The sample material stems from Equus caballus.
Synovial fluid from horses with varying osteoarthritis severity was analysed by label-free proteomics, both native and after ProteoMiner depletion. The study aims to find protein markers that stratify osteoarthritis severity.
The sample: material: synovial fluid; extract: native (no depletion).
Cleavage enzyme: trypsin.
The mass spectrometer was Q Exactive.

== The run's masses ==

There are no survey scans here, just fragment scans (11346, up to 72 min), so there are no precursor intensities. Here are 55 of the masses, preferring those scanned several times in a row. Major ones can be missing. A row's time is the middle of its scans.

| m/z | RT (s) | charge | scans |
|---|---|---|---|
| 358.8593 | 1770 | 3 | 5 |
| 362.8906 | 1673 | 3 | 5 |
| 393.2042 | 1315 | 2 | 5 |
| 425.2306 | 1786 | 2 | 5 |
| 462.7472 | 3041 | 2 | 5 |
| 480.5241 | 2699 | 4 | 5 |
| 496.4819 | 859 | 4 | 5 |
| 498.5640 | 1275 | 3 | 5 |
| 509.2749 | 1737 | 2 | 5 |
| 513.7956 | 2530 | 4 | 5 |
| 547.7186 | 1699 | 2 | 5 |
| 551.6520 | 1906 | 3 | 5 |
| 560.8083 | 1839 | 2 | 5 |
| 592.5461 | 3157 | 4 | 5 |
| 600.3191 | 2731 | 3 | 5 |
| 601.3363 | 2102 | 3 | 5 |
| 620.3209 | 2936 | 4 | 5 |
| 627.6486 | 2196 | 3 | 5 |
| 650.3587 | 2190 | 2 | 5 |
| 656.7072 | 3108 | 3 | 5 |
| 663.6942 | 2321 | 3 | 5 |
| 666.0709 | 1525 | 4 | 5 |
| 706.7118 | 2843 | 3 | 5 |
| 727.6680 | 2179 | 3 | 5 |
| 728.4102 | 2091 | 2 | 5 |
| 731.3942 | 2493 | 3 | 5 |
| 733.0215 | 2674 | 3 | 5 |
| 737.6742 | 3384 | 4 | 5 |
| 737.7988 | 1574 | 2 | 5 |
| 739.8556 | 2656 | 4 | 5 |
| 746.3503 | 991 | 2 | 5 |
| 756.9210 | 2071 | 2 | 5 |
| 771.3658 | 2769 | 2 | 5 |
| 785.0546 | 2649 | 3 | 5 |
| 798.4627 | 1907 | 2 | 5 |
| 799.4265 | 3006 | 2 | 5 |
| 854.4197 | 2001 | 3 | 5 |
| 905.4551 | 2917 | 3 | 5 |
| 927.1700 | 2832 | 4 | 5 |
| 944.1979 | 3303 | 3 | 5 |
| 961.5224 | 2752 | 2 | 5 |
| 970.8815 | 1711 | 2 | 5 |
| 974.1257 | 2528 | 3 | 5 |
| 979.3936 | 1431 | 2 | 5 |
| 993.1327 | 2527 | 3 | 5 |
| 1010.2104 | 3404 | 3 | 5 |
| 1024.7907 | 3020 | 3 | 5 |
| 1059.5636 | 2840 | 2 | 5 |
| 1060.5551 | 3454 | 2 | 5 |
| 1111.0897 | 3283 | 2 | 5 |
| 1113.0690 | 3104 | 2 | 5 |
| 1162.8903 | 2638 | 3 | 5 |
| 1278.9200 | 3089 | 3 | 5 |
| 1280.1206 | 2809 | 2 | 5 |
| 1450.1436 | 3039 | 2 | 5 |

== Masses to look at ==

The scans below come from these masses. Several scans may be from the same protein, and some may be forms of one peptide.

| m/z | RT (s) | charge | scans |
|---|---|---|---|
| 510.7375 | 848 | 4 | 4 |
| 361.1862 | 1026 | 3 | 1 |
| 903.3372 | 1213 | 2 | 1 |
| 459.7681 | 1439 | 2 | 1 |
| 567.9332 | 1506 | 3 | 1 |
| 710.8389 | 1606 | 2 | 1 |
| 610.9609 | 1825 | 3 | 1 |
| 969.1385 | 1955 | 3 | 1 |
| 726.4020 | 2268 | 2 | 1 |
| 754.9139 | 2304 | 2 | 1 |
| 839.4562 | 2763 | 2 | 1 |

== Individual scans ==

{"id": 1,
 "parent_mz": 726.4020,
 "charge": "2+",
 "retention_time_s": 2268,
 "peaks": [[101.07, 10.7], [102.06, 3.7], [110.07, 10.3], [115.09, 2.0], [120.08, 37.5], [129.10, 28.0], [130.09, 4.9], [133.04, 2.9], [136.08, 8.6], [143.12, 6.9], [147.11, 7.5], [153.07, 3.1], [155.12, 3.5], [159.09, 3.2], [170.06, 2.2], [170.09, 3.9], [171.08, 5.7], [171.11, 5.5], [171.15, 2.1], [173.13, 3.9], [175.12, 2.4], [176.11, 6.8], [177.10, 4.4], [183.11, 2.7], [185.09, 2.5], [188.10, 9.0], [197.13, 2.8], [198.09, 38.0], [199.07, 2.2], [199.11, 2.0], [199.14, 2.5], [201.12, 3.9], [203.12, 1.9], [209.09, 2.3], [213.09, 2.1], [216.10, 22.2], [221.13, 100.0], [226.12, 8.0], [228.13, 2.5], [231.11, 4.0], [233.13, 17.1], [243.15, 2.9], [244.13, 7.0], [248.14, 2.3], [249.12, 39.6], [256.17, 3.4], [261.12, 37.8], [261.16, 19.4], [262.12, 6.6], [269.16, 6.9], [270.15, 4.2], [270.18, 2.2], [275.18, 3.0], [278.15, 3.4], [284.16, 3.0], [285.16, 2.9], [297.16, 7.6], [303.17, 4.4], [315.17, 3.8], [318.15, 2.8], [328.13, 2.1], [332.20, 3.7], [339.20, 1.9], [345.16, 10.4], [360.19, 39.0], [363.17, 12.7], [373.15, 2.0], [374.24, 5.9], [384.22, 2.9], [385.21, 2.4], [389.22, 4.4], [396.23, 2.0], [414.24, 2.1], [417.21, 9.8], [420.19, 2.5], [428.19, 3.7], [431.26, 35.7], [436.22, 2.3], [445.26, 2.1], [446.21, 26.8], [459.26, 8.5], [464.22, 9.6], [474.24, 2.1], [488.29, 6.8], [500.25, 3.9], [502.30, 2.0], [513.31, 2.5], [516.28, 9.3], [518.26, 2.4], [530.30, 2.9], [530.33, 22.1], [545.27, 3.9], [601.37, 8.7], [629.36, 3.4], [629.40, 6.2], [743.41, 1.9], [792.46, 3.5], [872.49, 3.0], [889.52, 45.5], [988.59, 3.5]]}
Fragment annotation: 147.11 is y1; 261.16 is y2; 374.24 is y3; 431.26 is y4; 530.33 is y5; 629.40 is y6; 792.46 is y7; 889.52 is y8; 445.26 is y8^2; 988.59 is y9; 249.12 is b2; 363.17 is b3; 464.22 is b4; 129.10 is y1-H2O; 130.09 is y1-NH3; 243.15 is y2-H2O; 244.13 is y2-NH3; 414.24 is y4-NH3; 513.31 is y5-NH3; 872.49 is y8-NH3; 231.11 is b2-H2O; 345.16 is b3-H2O; 446.21 is b4-H2O; 545.27 is b5-H2O; 221.13 is a2; 436.22 is a4; 143.12 is internal-GL-CO; 171.11 is internal-GL; 171.15 is internal-VV-CO; 173.13 is internal-TV-CO; 183.11 is internal-TV-H2O; 188.10 is internal-NT-CO; 197.13 is internal-VP; 198.09 is internal-NT-H2O; 199.14 is internal-VV; 201.12 is internal-TV; 216.10 is internal-NT; 228.13 is internal-LN; 233.13 is internal-PY-CO; 256.17 is internal-VVG; 261.12 is internal-PY; 262.12 is internal-FN; 270.18 is internal-VGL; 285.16 is internal-GLN; 297.16 is internal-NTV-H2O; 315.17 is internal-NTV; 360.19 is internal-VPY; 384.22 is internal-VGLN; 459.26 is internal-VPYV; 516.28 is internal-PYVVG; 629.36 is internal-PYVVGL; 120.08 is F immonium; 136.08 is Y immonium
Proposed peptide: TFNTVPYVVGLNK
Estimated confidence: 99%

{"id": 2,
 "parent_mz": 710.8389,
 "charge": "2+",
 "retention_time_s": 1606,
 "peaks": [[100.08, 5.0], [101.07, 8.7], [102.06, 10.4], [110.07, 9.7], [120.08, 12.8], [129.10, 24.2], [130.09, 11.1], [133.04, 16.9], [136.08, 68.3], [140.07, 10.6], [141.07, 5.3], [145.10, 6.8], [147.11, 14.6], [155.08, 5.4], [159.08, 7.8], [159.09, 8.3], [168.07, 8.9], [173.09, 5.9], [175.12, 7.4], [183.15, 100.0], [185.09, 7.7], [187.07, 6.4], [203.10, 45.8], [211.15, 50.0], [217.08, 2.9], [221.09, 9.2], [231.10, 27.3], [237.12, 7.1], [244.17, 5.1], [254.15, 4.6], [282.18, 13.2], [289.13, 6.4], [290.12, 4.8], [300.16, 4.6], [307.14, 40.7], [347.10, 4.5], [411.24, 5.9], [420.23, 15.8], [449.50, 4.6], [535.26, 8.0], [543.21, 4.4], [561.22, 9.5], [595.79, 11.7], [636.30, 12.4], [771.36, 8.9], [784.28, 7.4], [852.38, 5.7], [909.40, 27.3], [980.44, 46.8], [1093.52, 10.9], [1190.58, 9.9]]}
Fragment annotation: 147.11 is y1; 307.14 is y2; 420.23 is y3; 535.26 is y4; 636.30 is y5; 852.38 is y7; 909.40 is y8; 980.44 is y9; 1093.52 is y10; 1190.58 is y11; 595.79 is y11^2; 231.10 is b2; 129.10 is y1-H2O; 130.09 is y1-NH3; 289.13 is y2-H2O; 290.12 is y2-NH3; 203.10 is a2; 300.16 is a3; 282.18 is internal-PLA; 102.06 is E immonium; 133.04 is C(cam) immonium
Proposed peptide: TEPLAGTDTDIC(+57.02)K
Estimated confidence: 99%

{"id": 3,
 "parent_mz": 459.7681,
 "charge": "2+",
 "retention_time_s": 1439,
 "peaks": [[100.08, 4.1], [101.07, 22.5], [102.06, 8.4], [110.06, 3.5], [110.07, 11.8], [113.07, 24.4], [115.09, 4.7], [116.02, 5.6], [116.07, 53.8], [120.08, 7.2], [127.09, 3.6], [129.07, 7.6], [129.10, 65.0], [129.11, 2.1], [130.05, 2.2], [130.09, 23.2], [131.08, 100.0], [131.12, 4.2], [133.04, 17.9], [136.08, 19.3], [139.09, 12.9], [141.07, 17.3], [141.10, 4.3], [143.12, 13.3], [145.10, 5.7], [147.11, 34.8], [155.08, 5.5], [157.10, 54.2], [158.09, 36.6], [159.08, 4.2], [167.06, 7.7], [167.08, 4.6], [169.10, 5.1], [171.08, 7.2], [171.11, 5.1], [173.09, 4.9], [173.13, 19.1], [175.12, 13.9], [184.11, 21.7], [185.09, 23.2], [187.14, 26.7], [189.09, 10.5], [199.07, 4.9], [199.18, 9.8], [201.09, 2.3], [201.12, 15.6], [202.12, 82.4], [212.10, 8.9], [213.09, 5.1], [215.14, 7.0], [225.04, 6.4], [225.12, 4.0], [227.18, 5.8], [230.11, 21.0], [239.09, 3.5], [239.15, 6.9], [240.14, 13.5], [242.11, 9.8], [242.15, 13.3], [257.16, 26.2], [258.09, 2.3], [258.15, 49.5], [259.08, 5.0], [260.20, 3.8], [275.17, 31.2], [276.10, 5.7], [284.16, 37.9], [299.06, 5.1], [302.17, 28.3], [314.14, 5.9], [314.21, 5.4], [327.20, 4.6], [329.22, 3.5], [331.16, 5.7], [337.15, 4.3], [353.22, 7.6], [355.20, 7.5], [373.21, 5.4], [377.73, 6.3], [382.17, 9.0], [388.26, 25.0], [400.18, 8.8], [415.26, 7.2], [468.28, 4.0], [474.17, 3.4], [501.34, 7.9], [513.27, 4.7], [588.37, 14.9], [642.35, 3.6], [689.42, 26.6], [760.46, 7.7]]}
Fragment annotation: 147.11 is y1; 275.17 is y2; 388.26 is y3; 501.34 is y4; 588.37 is y5; 689.42 is y6; 760.46 is y7; 159.08 is b1; 230.11 is b2; 331.16 is b3; 129.10 is y1-H2O; 130.09 is y1-NH3; 257.16 is y2-H2O; 258.15 is y2-NH3; 212.10 is b2-H2O; 400.18 is b4-H2O; 513.27 is b5-H2O; 131.08 is a1; 202.12 is a2; 284.16 is internal-TSL-H2O; 302.17 is internal-TSL; 314.21 is internal-SLL; 373.21 is internal-ATSL; 415.26 is internal-TSLL; 101.07 is Q immonium
Proposed peptide: (+57.02)-TATSLLQK
Estimated confidence: 90%

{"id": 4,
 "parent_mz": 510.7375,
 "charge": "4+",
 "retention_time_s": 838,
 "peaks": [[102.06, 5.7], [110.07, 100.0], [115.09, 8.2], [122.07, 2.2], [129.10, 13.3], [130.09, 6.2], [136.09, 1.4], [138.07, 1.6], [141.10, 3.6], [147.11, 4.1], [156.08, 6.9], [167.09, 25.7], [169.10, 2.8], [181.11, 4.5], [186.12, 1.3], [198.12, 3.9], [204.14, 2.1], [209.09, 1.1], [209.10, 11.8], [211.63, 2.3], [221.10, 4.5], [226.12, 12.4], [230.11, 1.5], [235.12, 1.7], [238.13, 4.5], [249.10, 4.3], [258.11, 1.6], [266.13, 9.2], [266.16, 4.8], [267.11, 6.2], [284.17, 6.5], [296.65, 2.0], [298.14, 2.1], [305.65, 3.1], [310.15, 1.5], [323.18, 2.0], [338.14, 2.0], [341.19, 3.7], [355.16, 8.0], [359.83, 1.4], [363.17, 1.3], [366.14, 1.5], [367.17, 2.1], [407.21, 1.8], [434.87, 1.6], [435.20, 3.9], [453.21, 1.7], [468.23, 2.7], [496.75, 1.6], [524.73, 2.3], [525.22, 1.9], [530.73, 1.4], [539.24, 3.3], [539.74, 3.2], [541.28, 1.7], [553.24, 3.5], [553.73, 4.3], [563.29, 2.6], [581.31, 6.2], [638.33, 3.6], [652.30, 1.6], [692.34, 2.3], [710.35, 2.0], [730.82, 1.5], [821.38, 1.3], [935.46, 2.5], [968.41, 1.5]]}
Fragment annotation: 147.11 is y1; 284.17 is y2; 581.31 is y5; 710.35 is y6; 935.46 is y8; 468.23 is y8^2; 266.13 is b2; 367.17 is b3; 305.65 is b5^2; 363.17 is b6^2; 968.41 is b8; 553.24 is b9^2; 129.10 is y1-H2O; 130.09 is y1-NH3; 266.16 is y2-H2O; 563.29 is y5-H2O; 692.34 is y6-H2O; 821.38 is y7-NH3; 296.65 is b5-H2O^2; 167.09 is a1; 238.13 is a2; 141.10 is internal-PA-CO; 169.10 is internal-PA; 198.12 is internal-PQ-CO; 226.12 is internal-PQ; 230.11 is internal-QE-CO; 235.12 is internal-HP; 249.10 is internal-EH-H2O; 258.11 is internal-QE; 267.11 is internal-EH; 298.14 is internal-EPA; 355.16 is internal-PQE; 435.20 is internal-PAEH; 652.30 is internal-PQEPAE; 102.06 is E immonium; 110.07 is H immonium
Proposed peptide: H(+57.02)ATKDDNEHPQEPAEHK
Estimated confidence: 30%
Next best: (+57.02)-HATKDDNEHPQEPAEHK, 25%; HATK(+57.02)DDNEHPQEPAEHK, 10%; HATKD(+57.02)DNEHPQEPAEHK, 5%

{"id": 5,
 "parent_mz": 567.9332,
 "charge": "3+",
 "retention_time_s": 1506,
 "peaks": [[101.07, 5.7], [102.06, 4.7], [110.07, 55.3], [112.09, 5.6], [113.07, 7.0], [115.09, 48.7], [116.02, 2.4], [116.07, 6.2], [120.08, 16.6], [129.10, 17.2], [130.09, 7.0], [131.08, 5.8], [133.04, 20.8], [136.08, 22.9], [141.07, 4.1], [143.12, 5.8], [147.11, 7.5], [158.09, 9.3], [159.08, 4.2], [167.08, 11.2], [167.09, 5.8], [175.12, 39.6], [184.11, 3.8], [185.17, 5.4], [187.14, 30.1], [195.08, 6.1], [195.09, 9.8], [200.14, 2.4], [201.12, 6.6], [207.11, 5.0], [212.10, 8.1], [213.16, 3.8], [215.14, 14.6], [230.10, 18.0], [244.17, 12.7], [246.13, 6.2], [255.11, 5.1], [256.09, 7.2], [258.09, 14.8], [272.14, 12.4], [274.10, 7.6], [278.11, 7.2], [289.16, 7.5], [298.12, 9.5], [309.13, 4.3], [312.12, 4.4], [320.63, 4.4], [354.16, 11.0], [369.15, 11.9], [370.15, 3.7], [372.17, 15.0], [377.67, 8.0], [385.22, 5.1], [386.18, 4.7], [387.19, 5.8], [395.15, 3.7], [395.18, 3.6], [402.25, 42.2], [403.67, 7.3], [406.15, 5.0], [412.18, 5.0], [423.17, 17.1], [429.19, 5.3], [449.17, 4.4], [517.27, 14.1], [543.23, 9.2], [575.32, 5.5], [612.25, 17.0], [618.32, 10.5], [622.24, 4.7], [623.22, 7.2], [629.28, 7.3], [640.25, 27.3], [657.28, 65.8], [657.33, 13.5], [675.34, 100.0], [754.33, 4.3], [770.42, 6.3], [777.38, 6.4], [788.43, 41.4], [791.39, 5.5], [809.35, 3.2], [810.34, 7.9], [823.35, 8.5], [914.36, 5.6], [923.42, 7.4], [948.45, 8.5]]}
Fragment annotation: 175.12 is y1; 289.16 is y2; 402.25 is y3; 517.27 is y4; 618.32 is y5; 675.34 is y6; 788.43 is y7; 948.45 is y8; 372.17 is b3; 429.19 is b4; 543.23 is b5; 657.28 is b6; 754.33 is b7; 377.67 is b7^2; 914.36 is b8; 158.09 is y1-NH3; 272.14 is y2-NH3; 385.22 is y3-NH3; 657.33 is y6-H2O; 770.42 is y7-H2O; 354.16 is b3-H2O; 640.25 is b6-NH3; 320.63 is b6-NH3^2; 369.15 is b7-NH3^2; 449.17 is b8-NH3^2; 207.11 is a2; 629.28 is a6; 131.08 is internal-GT-CO; 141.07 is internal-GT-H2O; 159.08 is internal-GT; 167.09 is internal-HG-CO; 184.11 is internal-NP-CO; 195.09 is internal-HG; 212.10 is internal-NP; 230.10 is internal-PC(+57.02)-CO; 256.09 is internal-GTD-H2O; 258.09 is internal-PC(+57.02); 274.10 is internal-GTD; 309.13 is internal-HGN; 387.19 is internal-IGTD; 423.17 is internal-HGNN; 110.07 is H immonium; 112.09 is R-NH3 immonium; 120.08 is F immonium; 133.04 is C(cam) immonium
Proposed peptide: SFHGNNPC(+57.02)IGTDLNR
Estimated confidence: 99%

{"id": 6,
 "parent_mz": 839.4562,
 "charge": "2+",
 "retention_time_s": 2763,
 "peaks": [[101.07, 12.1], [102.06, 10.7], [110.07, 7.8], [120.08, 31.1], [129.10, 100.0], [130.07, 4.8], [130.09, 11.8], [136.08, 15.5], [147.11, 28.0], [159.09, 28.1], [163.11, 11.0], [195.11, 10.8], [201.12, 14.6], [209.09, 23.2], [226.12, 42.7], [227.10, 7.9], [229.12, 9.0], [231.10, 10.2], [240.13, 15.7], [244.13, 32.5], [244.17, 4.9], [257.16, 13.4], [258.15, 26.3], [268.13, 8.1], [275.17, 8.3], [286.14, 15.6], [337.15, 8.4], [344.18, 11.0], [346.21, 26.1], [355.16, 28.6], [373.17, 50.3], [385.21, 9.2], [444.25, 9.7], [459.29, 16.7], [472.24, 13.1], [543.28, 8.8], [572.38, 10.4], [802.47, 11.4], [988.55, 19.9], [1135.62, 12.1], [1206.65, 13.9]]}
Fragment annotation: 147.11 is y1; 275.17 is y2; 346.21 is y3; 459.29 is y4; 572.38 is y5; 802.47 is y7; 988.55 is y8; 1135.62 is y9; 1206.65 is y10; 244.13 is b2; 373.17 is b3; 472.24 is b4; 543.28 is b5; 129.10 is y1-H2O; 130.09 is y1-NH3; 257.16 is y2-H2O; 258.15 is y2-NH3; 226.12 is b2-H2O; 227.10 is b2-NH3; 355.16 is b3-H2O; 444.25 is a4; 201.12 is internal-EV-CO; 229.12 is internal-EV; 231.10 is internal-TE; 344.18 is internal-TEL; 101.07 is Q immonium; 102.06 is E immonium; 120.08 is F immonium; 159.09 is W immonium
Proposed peptide: DKEVAFWTELLAQK
Estimated confidence: 90%

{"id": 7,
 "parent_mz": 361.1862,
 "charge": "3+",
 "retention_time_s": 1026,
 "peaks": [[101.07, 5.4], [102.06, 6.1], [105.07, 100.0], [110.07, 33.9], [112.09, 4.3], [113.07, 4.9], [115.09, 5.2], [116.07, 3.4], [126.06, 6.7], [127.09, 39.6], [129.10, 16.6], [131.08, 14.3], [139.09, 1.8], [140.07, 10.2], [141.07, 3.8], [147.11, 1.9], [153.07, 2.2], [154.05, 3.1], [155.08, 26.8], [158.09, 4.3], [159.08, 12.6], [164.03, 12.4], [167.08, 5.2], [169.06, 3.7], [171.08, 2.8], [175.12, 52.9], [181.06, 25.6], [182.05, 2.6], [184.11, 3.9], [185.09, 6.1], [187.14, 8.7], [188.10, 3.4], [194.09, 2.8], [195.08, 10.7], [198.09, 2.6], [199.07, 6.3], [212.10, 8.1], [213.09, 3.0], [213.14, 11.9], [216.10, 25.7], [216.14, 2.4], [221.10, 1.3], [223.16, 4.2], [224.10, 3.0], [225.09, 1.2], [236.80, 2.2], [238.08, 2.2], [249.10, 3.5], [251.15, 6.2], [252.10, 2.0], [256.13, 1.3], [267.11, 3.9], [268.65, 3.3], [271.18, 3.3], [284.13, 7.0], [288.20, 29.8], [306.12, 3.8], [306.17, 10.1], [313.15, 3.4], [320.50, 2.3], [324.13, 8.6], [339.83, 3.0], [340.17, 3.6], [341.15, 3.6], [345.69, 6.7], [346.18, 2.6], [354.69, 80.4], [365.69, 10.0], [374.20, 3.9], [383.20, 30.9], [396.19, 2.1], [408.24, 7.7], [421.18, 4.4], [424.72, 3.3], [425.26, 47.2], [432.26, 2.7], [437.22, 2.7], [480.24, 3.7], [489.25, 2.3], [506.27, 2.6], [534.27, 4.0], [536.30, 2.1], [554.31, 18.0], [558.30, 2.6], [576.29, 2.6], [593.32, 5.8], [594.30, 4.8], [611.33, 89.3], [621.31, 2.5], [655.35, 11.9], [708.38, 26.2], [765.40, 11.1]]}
Fragment annotation: 175.12 is y1; 288.20 is y2; 425.26 is y3; 213.14 is y3^2; 554.31 is y4; 611.33 is y5; 306.17 is y5^2; 708.38 is y6; 354.69 is y6^2; 765.40 is y7; 383.20 is y7^2; 216.10 is b2; 158.09 is y1-NH3; 271.18 is y2-NH3; 408.24 is y3-NH3; 536.30 is y4-H2O; 268.65 is y4-H2O^2; 593.32 is y5-H2O; 594.30 is y5-NH3; 345.69 is y6-H2O^2; 346.18 is y6-NH3^2; 374.20 is y7-H2O^2; 424.72 is y8-H2O^2; 489.25 is y9-NH3^2; 198.09 is b2-H2O; 199.07 is b2-NH3; 188.10 is a2; 127.09 is internal-GP-CO; 131.08 is internal-TG-CO; 141.07 is internal-TG-H2O; 155.08 is internal-GP; 159.08 is internal-TG; 212.10 is internal-GPG; 223.16 is internal-HL-CO; 249.10 is internal-EH-H2O; 251.15 is internal-HL; 256.13 is internal-TGP; 267.11 is internal-EH; 284.13 is internal-PGE; 306.12 is internal-GEH-H2O; 313.15 is internal-TGPG; 324.13 is internal-GEH; 341.15 is internal-GPGE; 421.18 is internal-PGEH; 437.22 is internal-GEHL; 534.27 is internal-PGEHL; 101.07 is Q immonium; 102.06 is E immonium; 110.07 is H immonium; 112.09 is R-NH3 immonium
Proposed peptide: SQTGPGEHLR
Estimated confidence: 99%

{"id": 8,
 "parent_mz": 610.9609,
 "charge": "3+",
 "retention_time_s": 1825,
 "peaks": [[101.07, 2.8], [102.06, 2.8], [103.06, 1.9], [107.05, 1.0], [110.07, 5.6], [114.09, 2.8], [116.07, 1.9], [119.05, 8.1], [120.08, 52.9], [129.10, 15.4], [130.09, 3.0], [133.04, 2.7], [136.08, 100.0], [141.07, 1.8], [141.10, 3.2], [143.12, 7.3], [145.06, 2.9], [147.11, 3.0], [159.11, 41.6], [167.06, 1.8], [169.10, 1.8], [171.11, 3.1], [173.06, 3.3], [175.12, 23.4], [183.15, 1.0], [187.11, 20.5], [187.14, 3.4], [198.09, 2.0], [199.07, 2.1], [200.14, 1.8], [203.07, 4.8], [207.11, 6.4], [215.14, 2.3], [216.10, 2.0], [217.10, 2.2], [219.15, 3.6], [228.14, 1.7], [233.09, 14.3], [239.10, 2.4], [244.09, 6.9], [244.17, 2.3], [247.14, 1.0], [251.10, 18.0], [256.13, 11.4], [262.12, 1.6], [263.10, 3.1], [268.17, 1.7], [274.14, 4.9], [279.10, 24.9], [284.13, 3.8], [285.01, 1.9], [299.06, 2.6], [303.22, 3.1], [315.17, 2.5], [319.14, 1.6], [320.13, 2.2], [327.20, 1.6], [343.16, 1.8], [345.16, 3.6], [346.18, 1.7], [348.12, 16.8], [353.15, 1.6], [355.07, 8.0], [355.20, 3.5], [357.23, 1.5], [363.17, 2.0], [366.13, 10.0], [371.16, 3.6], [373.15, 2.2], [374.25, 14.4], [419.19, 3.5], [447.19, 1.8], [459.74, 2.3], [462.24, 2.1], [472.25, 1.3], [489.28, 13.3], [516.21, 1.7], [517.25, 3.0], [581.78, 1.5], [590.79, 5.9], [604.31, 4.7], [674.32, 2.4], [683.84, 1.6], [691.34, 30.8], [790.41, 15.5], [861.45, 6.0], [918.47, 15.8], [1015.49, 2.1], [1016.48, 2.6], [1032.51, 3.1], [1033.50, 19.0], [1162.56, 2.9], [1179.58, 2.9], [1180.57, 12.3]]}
Fragment annotation: 175.12 is y1; 303.22 is y2; 374.25 is y3; 489.28 is y4; 604.31 is y5; 691.34 is y6; 346.18 is y6^2; 790.41 is y7; 861.45 is y8; 918.47 is y9; 459.74 is y9^2; 1033.50 is y10; 517.25 is y10^2; 1180.57 is y11; 590.79 is y11^2; 683.84 is y13^2; 279.10 is b2; 366.13 is b3; 357.23 is y3-NH3; 472.25 is y4-NH3; 674.32 is y6-NH3; 1015.49 is y10-H2O; 1016.48 is y10-NH3; 1162.56 is y11-H2O; 581.78 is y11-H2O^2; 348.12 is b3-H2O; 447.19 is b4-H2O; 251.10 is a2; 143.12 is internal-AV-CO; 145.06 is internal-N(+0.98)G-CO; 159.11 is internal-SV-CO; 169.10 is internal-SV-H2O; 171.11 is internal-AV; 173.06 is internal-N(+0.98)G; 187.11 is internal-SV; 200.14 is internal-AK; 203.07 is internal-DS; 219.15 is internal-VF-CO; 228.14 is internal-GAV; 244.09 is internal-N(+0.98)GA; 247.14 is internal-VF; 256.13 is internal-SVS-H2O; 263.10 is internal-FN(+0.98); 274.14 is internal-SVS; 315.17 is internal-DAK; 320.13 is internal-FN(+0.98)G; 343.16 is internal-N(+0.98)GAV; 419.19 is internal-VFN(+0.98)G; 120.08 is F immonium; 136.08 is Y immonium
Proposed peptide: YDSVSVFN(+0.98)GAVSDDAKR
Estimated confidence: 99%

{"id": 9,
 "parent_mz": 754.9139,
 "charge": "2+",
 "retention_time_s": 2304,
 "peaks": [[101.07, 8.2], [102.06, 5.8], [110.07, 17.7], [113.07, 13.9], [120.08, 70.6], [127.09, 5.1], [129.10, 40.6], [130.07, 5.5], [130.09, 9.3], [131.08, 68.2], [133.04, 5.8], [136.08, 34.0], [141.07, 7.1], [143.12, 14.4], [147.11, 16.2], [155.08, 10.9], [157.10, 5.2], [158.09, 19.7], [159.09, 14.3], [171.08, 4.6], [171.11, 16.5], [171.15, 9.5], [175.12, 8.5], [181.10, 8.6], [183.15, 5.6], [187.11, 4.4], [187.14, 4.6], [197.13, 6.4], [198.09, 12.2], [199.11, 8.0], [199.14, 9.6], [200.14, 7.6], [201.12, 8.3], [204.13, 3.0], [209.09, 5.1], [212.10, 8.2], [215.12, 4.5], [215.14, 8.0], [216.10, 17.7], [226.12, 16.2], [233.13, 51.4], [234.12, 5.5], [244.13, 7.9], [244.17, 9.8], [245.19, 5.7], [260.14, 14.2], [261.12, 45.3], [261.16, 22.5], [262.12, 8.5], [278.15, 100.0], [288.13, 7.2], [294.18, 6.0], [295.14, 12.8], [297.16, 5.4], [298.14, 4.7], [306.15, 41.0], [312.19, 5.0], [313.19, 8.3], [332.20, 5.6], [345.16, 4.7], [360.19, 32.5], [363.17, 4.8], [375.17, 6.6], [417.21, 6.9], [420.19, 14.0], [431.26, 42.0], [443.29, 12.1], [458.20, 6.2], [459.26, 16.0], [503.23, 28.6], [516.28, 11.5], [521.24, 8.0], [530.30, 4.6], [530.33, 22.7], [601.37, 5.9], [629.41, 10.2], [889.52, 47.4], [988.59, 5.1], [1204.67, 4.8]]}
Compared with scan 1, this peptide measures about 57.02 Da heavier. Recurring here: that scan's y1, y2, y4, y5, y8 and y9. Moved by the same mass: scan 1's b2 to 306.15, b3 to 420.19, b4 to 521.24.
Fragment annotation: 147.11 is y1; 261.16 is y2; 431.26 is y4; 530.33 is y5; 889.52 is y8; 988.59 is y9; 306.15 is b2; 420.19 is b3; 521.24 is b4; 129.10 is y1-H2O; 130.09 is y1-NH3; 244.13 is y2-NH3; 288.13 is b2-H2O; 503.23 is b4-H2O; 131.08 is a1; 278.15 is a2; 143.12 is internal-GL-CO; 157.10 is internal-VG; 171.11 is internal-GL; 171.15 is internal-VV-CO; 197.13 is internal-VP; 198.09 is internal-NT-H2O; 199.14 is internal-VV; 201.12 is internal-TV; 216.10 is internal-NT; 233.13 is internal-PY-CO; 234.12 is internal-FN-CO; 261.12 is internal-PY; 262.12 is internal-FN; 345.16 is internal-FNT-H2O; 360.19 is internal-VPY; 363.17 is internal-FNT; 459.26 is internal-VPYV; 516.28 is internal-PYVVG; 120.08 is F immonium; 136.08 is Y immonium
Proposed peptide: (+57.02)-TFNTVPYVVGLNK
Estimated confidence: 70%

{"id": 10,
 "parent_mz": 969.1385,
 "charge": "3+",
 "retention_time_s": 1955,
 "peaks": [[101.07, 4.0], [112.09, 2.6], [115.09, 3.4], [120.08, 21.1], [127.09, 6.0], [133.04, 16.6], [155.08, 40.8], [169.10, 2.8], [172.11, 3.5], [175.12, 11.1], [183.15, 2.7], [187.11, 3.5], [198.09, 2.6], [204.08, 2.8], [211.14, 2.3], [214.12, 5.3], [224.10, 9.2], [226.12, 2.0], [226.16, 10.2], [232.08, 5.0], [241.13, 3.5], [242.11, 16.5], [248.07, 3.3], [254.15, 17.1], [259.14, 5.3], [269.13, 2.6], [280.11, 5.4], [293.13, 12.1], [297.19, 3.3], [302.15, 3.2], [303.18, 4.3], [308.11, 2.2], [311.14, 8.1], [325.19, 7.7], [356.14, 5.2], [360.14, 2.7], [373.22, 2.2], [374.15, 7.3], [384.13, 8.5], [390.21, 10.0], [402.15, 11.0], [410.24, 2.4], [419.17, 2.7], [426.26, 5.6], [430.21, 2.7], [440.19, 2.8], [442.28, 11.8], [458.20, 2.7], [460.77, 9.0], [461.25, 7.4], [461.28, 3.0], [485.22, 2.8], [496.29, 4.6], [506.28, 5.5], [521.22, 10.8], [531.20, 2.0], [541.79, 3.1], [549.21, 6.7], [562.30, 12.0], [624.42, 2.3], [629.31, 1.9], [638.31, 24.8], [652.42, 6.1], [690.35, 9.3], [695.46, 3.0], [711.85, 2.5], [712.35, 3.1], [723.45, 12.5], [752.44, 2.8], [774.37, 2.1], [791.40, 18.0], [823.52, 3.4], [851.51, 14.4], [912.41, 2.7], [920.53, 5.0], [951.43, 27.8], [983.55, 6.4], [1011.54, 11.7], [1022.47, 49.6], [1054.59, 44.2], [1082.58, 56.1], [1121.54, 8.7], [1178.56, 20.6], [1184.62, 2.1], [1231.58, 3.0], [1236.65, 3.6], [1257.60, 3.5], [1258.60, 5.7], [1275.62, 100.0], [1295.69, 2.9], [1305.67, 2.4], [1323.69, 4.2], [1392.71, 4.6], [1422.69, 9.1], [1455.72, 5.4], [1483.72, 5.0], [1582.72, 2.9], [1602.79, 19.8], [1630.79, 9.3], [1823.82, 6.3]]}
Fragment annotation: 175.12 is y1; 303.18 is y3; 390.21 is y4; 461.25 is y5; 562.30 is y6; 690.35 is y7; 791.40 is y8; 951.43 is y9; 1022.47 is y10; 1121.54 is y11; 1178.56 is y12; 1275.62 is y13; 638.31 is y13^2; 1422.69 is y14; 711.85 is y14^2; 1582.72 is y15; 1823.82 is y18; 912.41 is y18^2; 187.11 is b2; 442.28 is b4; 652.42 is b6; 723.45 is b7; 851.51 is b8; 426.26 is b8^2; 1011.54 is b9; 506.28 is b9^2; 1082.58 is b10; 541.79 is b10^2; 1236.65 is b12; 1323.69 is b13; 1483.72 is b14; 1630.79 is b15; 1258.60 is b24^2; 774.37 is y8-NH3; 1257.60 is y13-H2O; 629.31 is y13-H2O^2; 169.10 is b2-H2O; 1305.67 is b13-H2O; 624.42 is a6; 695.46 is a7; 823.52 is a8; 983.55 is a9; 1054.59 is a10; 1295.69 is a13; 1455.72 is a14; 1602.79 is a15; 127.09 is internal-PG-CO; 155.08 is internal-PG; 183.15 is internal-PL-CO; 204.08 is internal-C(+57.02)A-CO; 211.14 is internal-PL; 224.10 is internal-PGS-H2O; 226.12 is internal-APG; 232.08 is internal-C(+57.02)A; 242.11 is internal-PGS; 248.07 is internal-SC(+57.02); 254.15 is internal-PGV; 280.11 is internal-C(+57.02)F-CO; 302.15 is internal-FPG; 308.11 is internal-C(+57.02)F; 325.19 is internal-PGVA; 360.14 is internal-AQC(+57.02); 402.15 is internal-PGSC(+57.02); 410.24 is internal-PLAQ; 485.22 is internal-PGVAC(+57.02); 549.21 is internal-PGSC(+57.02)F; 101.07 is Q immonium; 112.09 is R-NH3 immonium; 120.08 is F immonium; 133.04 is C(cam) immonium; 712.35 is y14^2 M+1
Proposed peptide: VSVRPLAQC(+57.02)APGSC(+57.02)FPGVAC(+57.02)TQTASGAR
Estimated confidence: 99%

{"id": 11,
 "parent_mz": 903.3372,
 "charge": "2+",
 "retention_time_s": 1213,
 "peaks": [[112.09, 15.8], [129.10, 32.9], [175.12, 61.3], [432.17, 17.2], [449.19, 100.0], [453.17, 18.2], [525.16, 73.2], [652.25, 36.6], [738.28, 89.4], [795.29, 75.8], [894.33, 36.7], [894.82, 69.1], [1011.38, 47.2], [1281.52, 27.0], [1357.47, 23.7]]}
Fragment annotation: 175.12 is y1; 449.19 is y3; 795.29 is y6; 1281.52 is y10; 525.16 is b5; 1011.38 is b9; 1357.47 is b12; 432.17 is y3-NH3; 894.33 is prec-H2O^2; 894.82 is prec-NH3^2; 112.09 is R-NH3 immonium
Proposed peptide: NTDGDKWGDAC(+57.02)DNC(+57.02)R with a sodium ion in place of a proton (+21.982 Da) (unlocalised)
Estimated confidence: 40%

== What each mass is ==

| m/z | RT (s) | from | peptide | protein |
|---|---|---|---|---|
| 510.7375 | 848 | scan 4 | H(+57.02)ATKDDNEHPQEPAEHK (only a guess) | SERPINA1, if the peptide is right |
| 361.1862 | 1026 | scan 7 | SQTGPGEHLR | THBS4 |
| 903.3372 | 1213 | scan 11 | NTDGDKWGDAC(+57.02)DNC(+57.02)R with a sodium ion in place of a proton (+21.982 Da); the site is not settled (only a guess) | COMP, if the peptide is right |
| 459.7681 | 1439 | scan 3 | (+57.02)-TATSLLQK | Carboxylic ester hydrolase (A0A9L0SFT5) |
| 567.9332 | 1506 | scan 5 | SFHGNNPC(+57.02)IGTDLNR | CPB2 |
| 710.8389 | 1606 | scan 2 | TEPLAGTDTDIC(+57.02)K | COL6A3 |
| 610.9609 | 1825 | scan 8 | YDSVSVFN(+0.98)GAVSDDAKR | PCOLCE |
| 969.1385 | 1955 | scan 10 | VSVRPLAQC(+57.02)APGSC(+57.02)FPGVAC(+57.02)TQTASGAR | COMP |
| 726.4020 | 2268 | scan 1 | TFNTVPYVVGLNK | Carboxylic ester hydrolase (A0A9L0SFT5) |
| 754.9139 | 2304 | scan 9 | (+57.02)-TFNTVPYVVGLNK (uncertain) | Carboxylic ester hydrolase (A0A9L0SFT5), if the peptide is right |
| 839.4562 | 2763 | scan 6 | DKEVAFWTELLAQK | Carboxylic ester hydrolase (A0A9L0SFT5) |

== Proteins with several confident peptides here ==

- Scans 1, 3 and 6: 3 peptides of Carboxylic ester hydrolase (LOC100050685, A0A9L0SFT5). These scans cover residues 327-339, 363-370 and 527-540 of its 550 residues. Scan 9 may belong here too.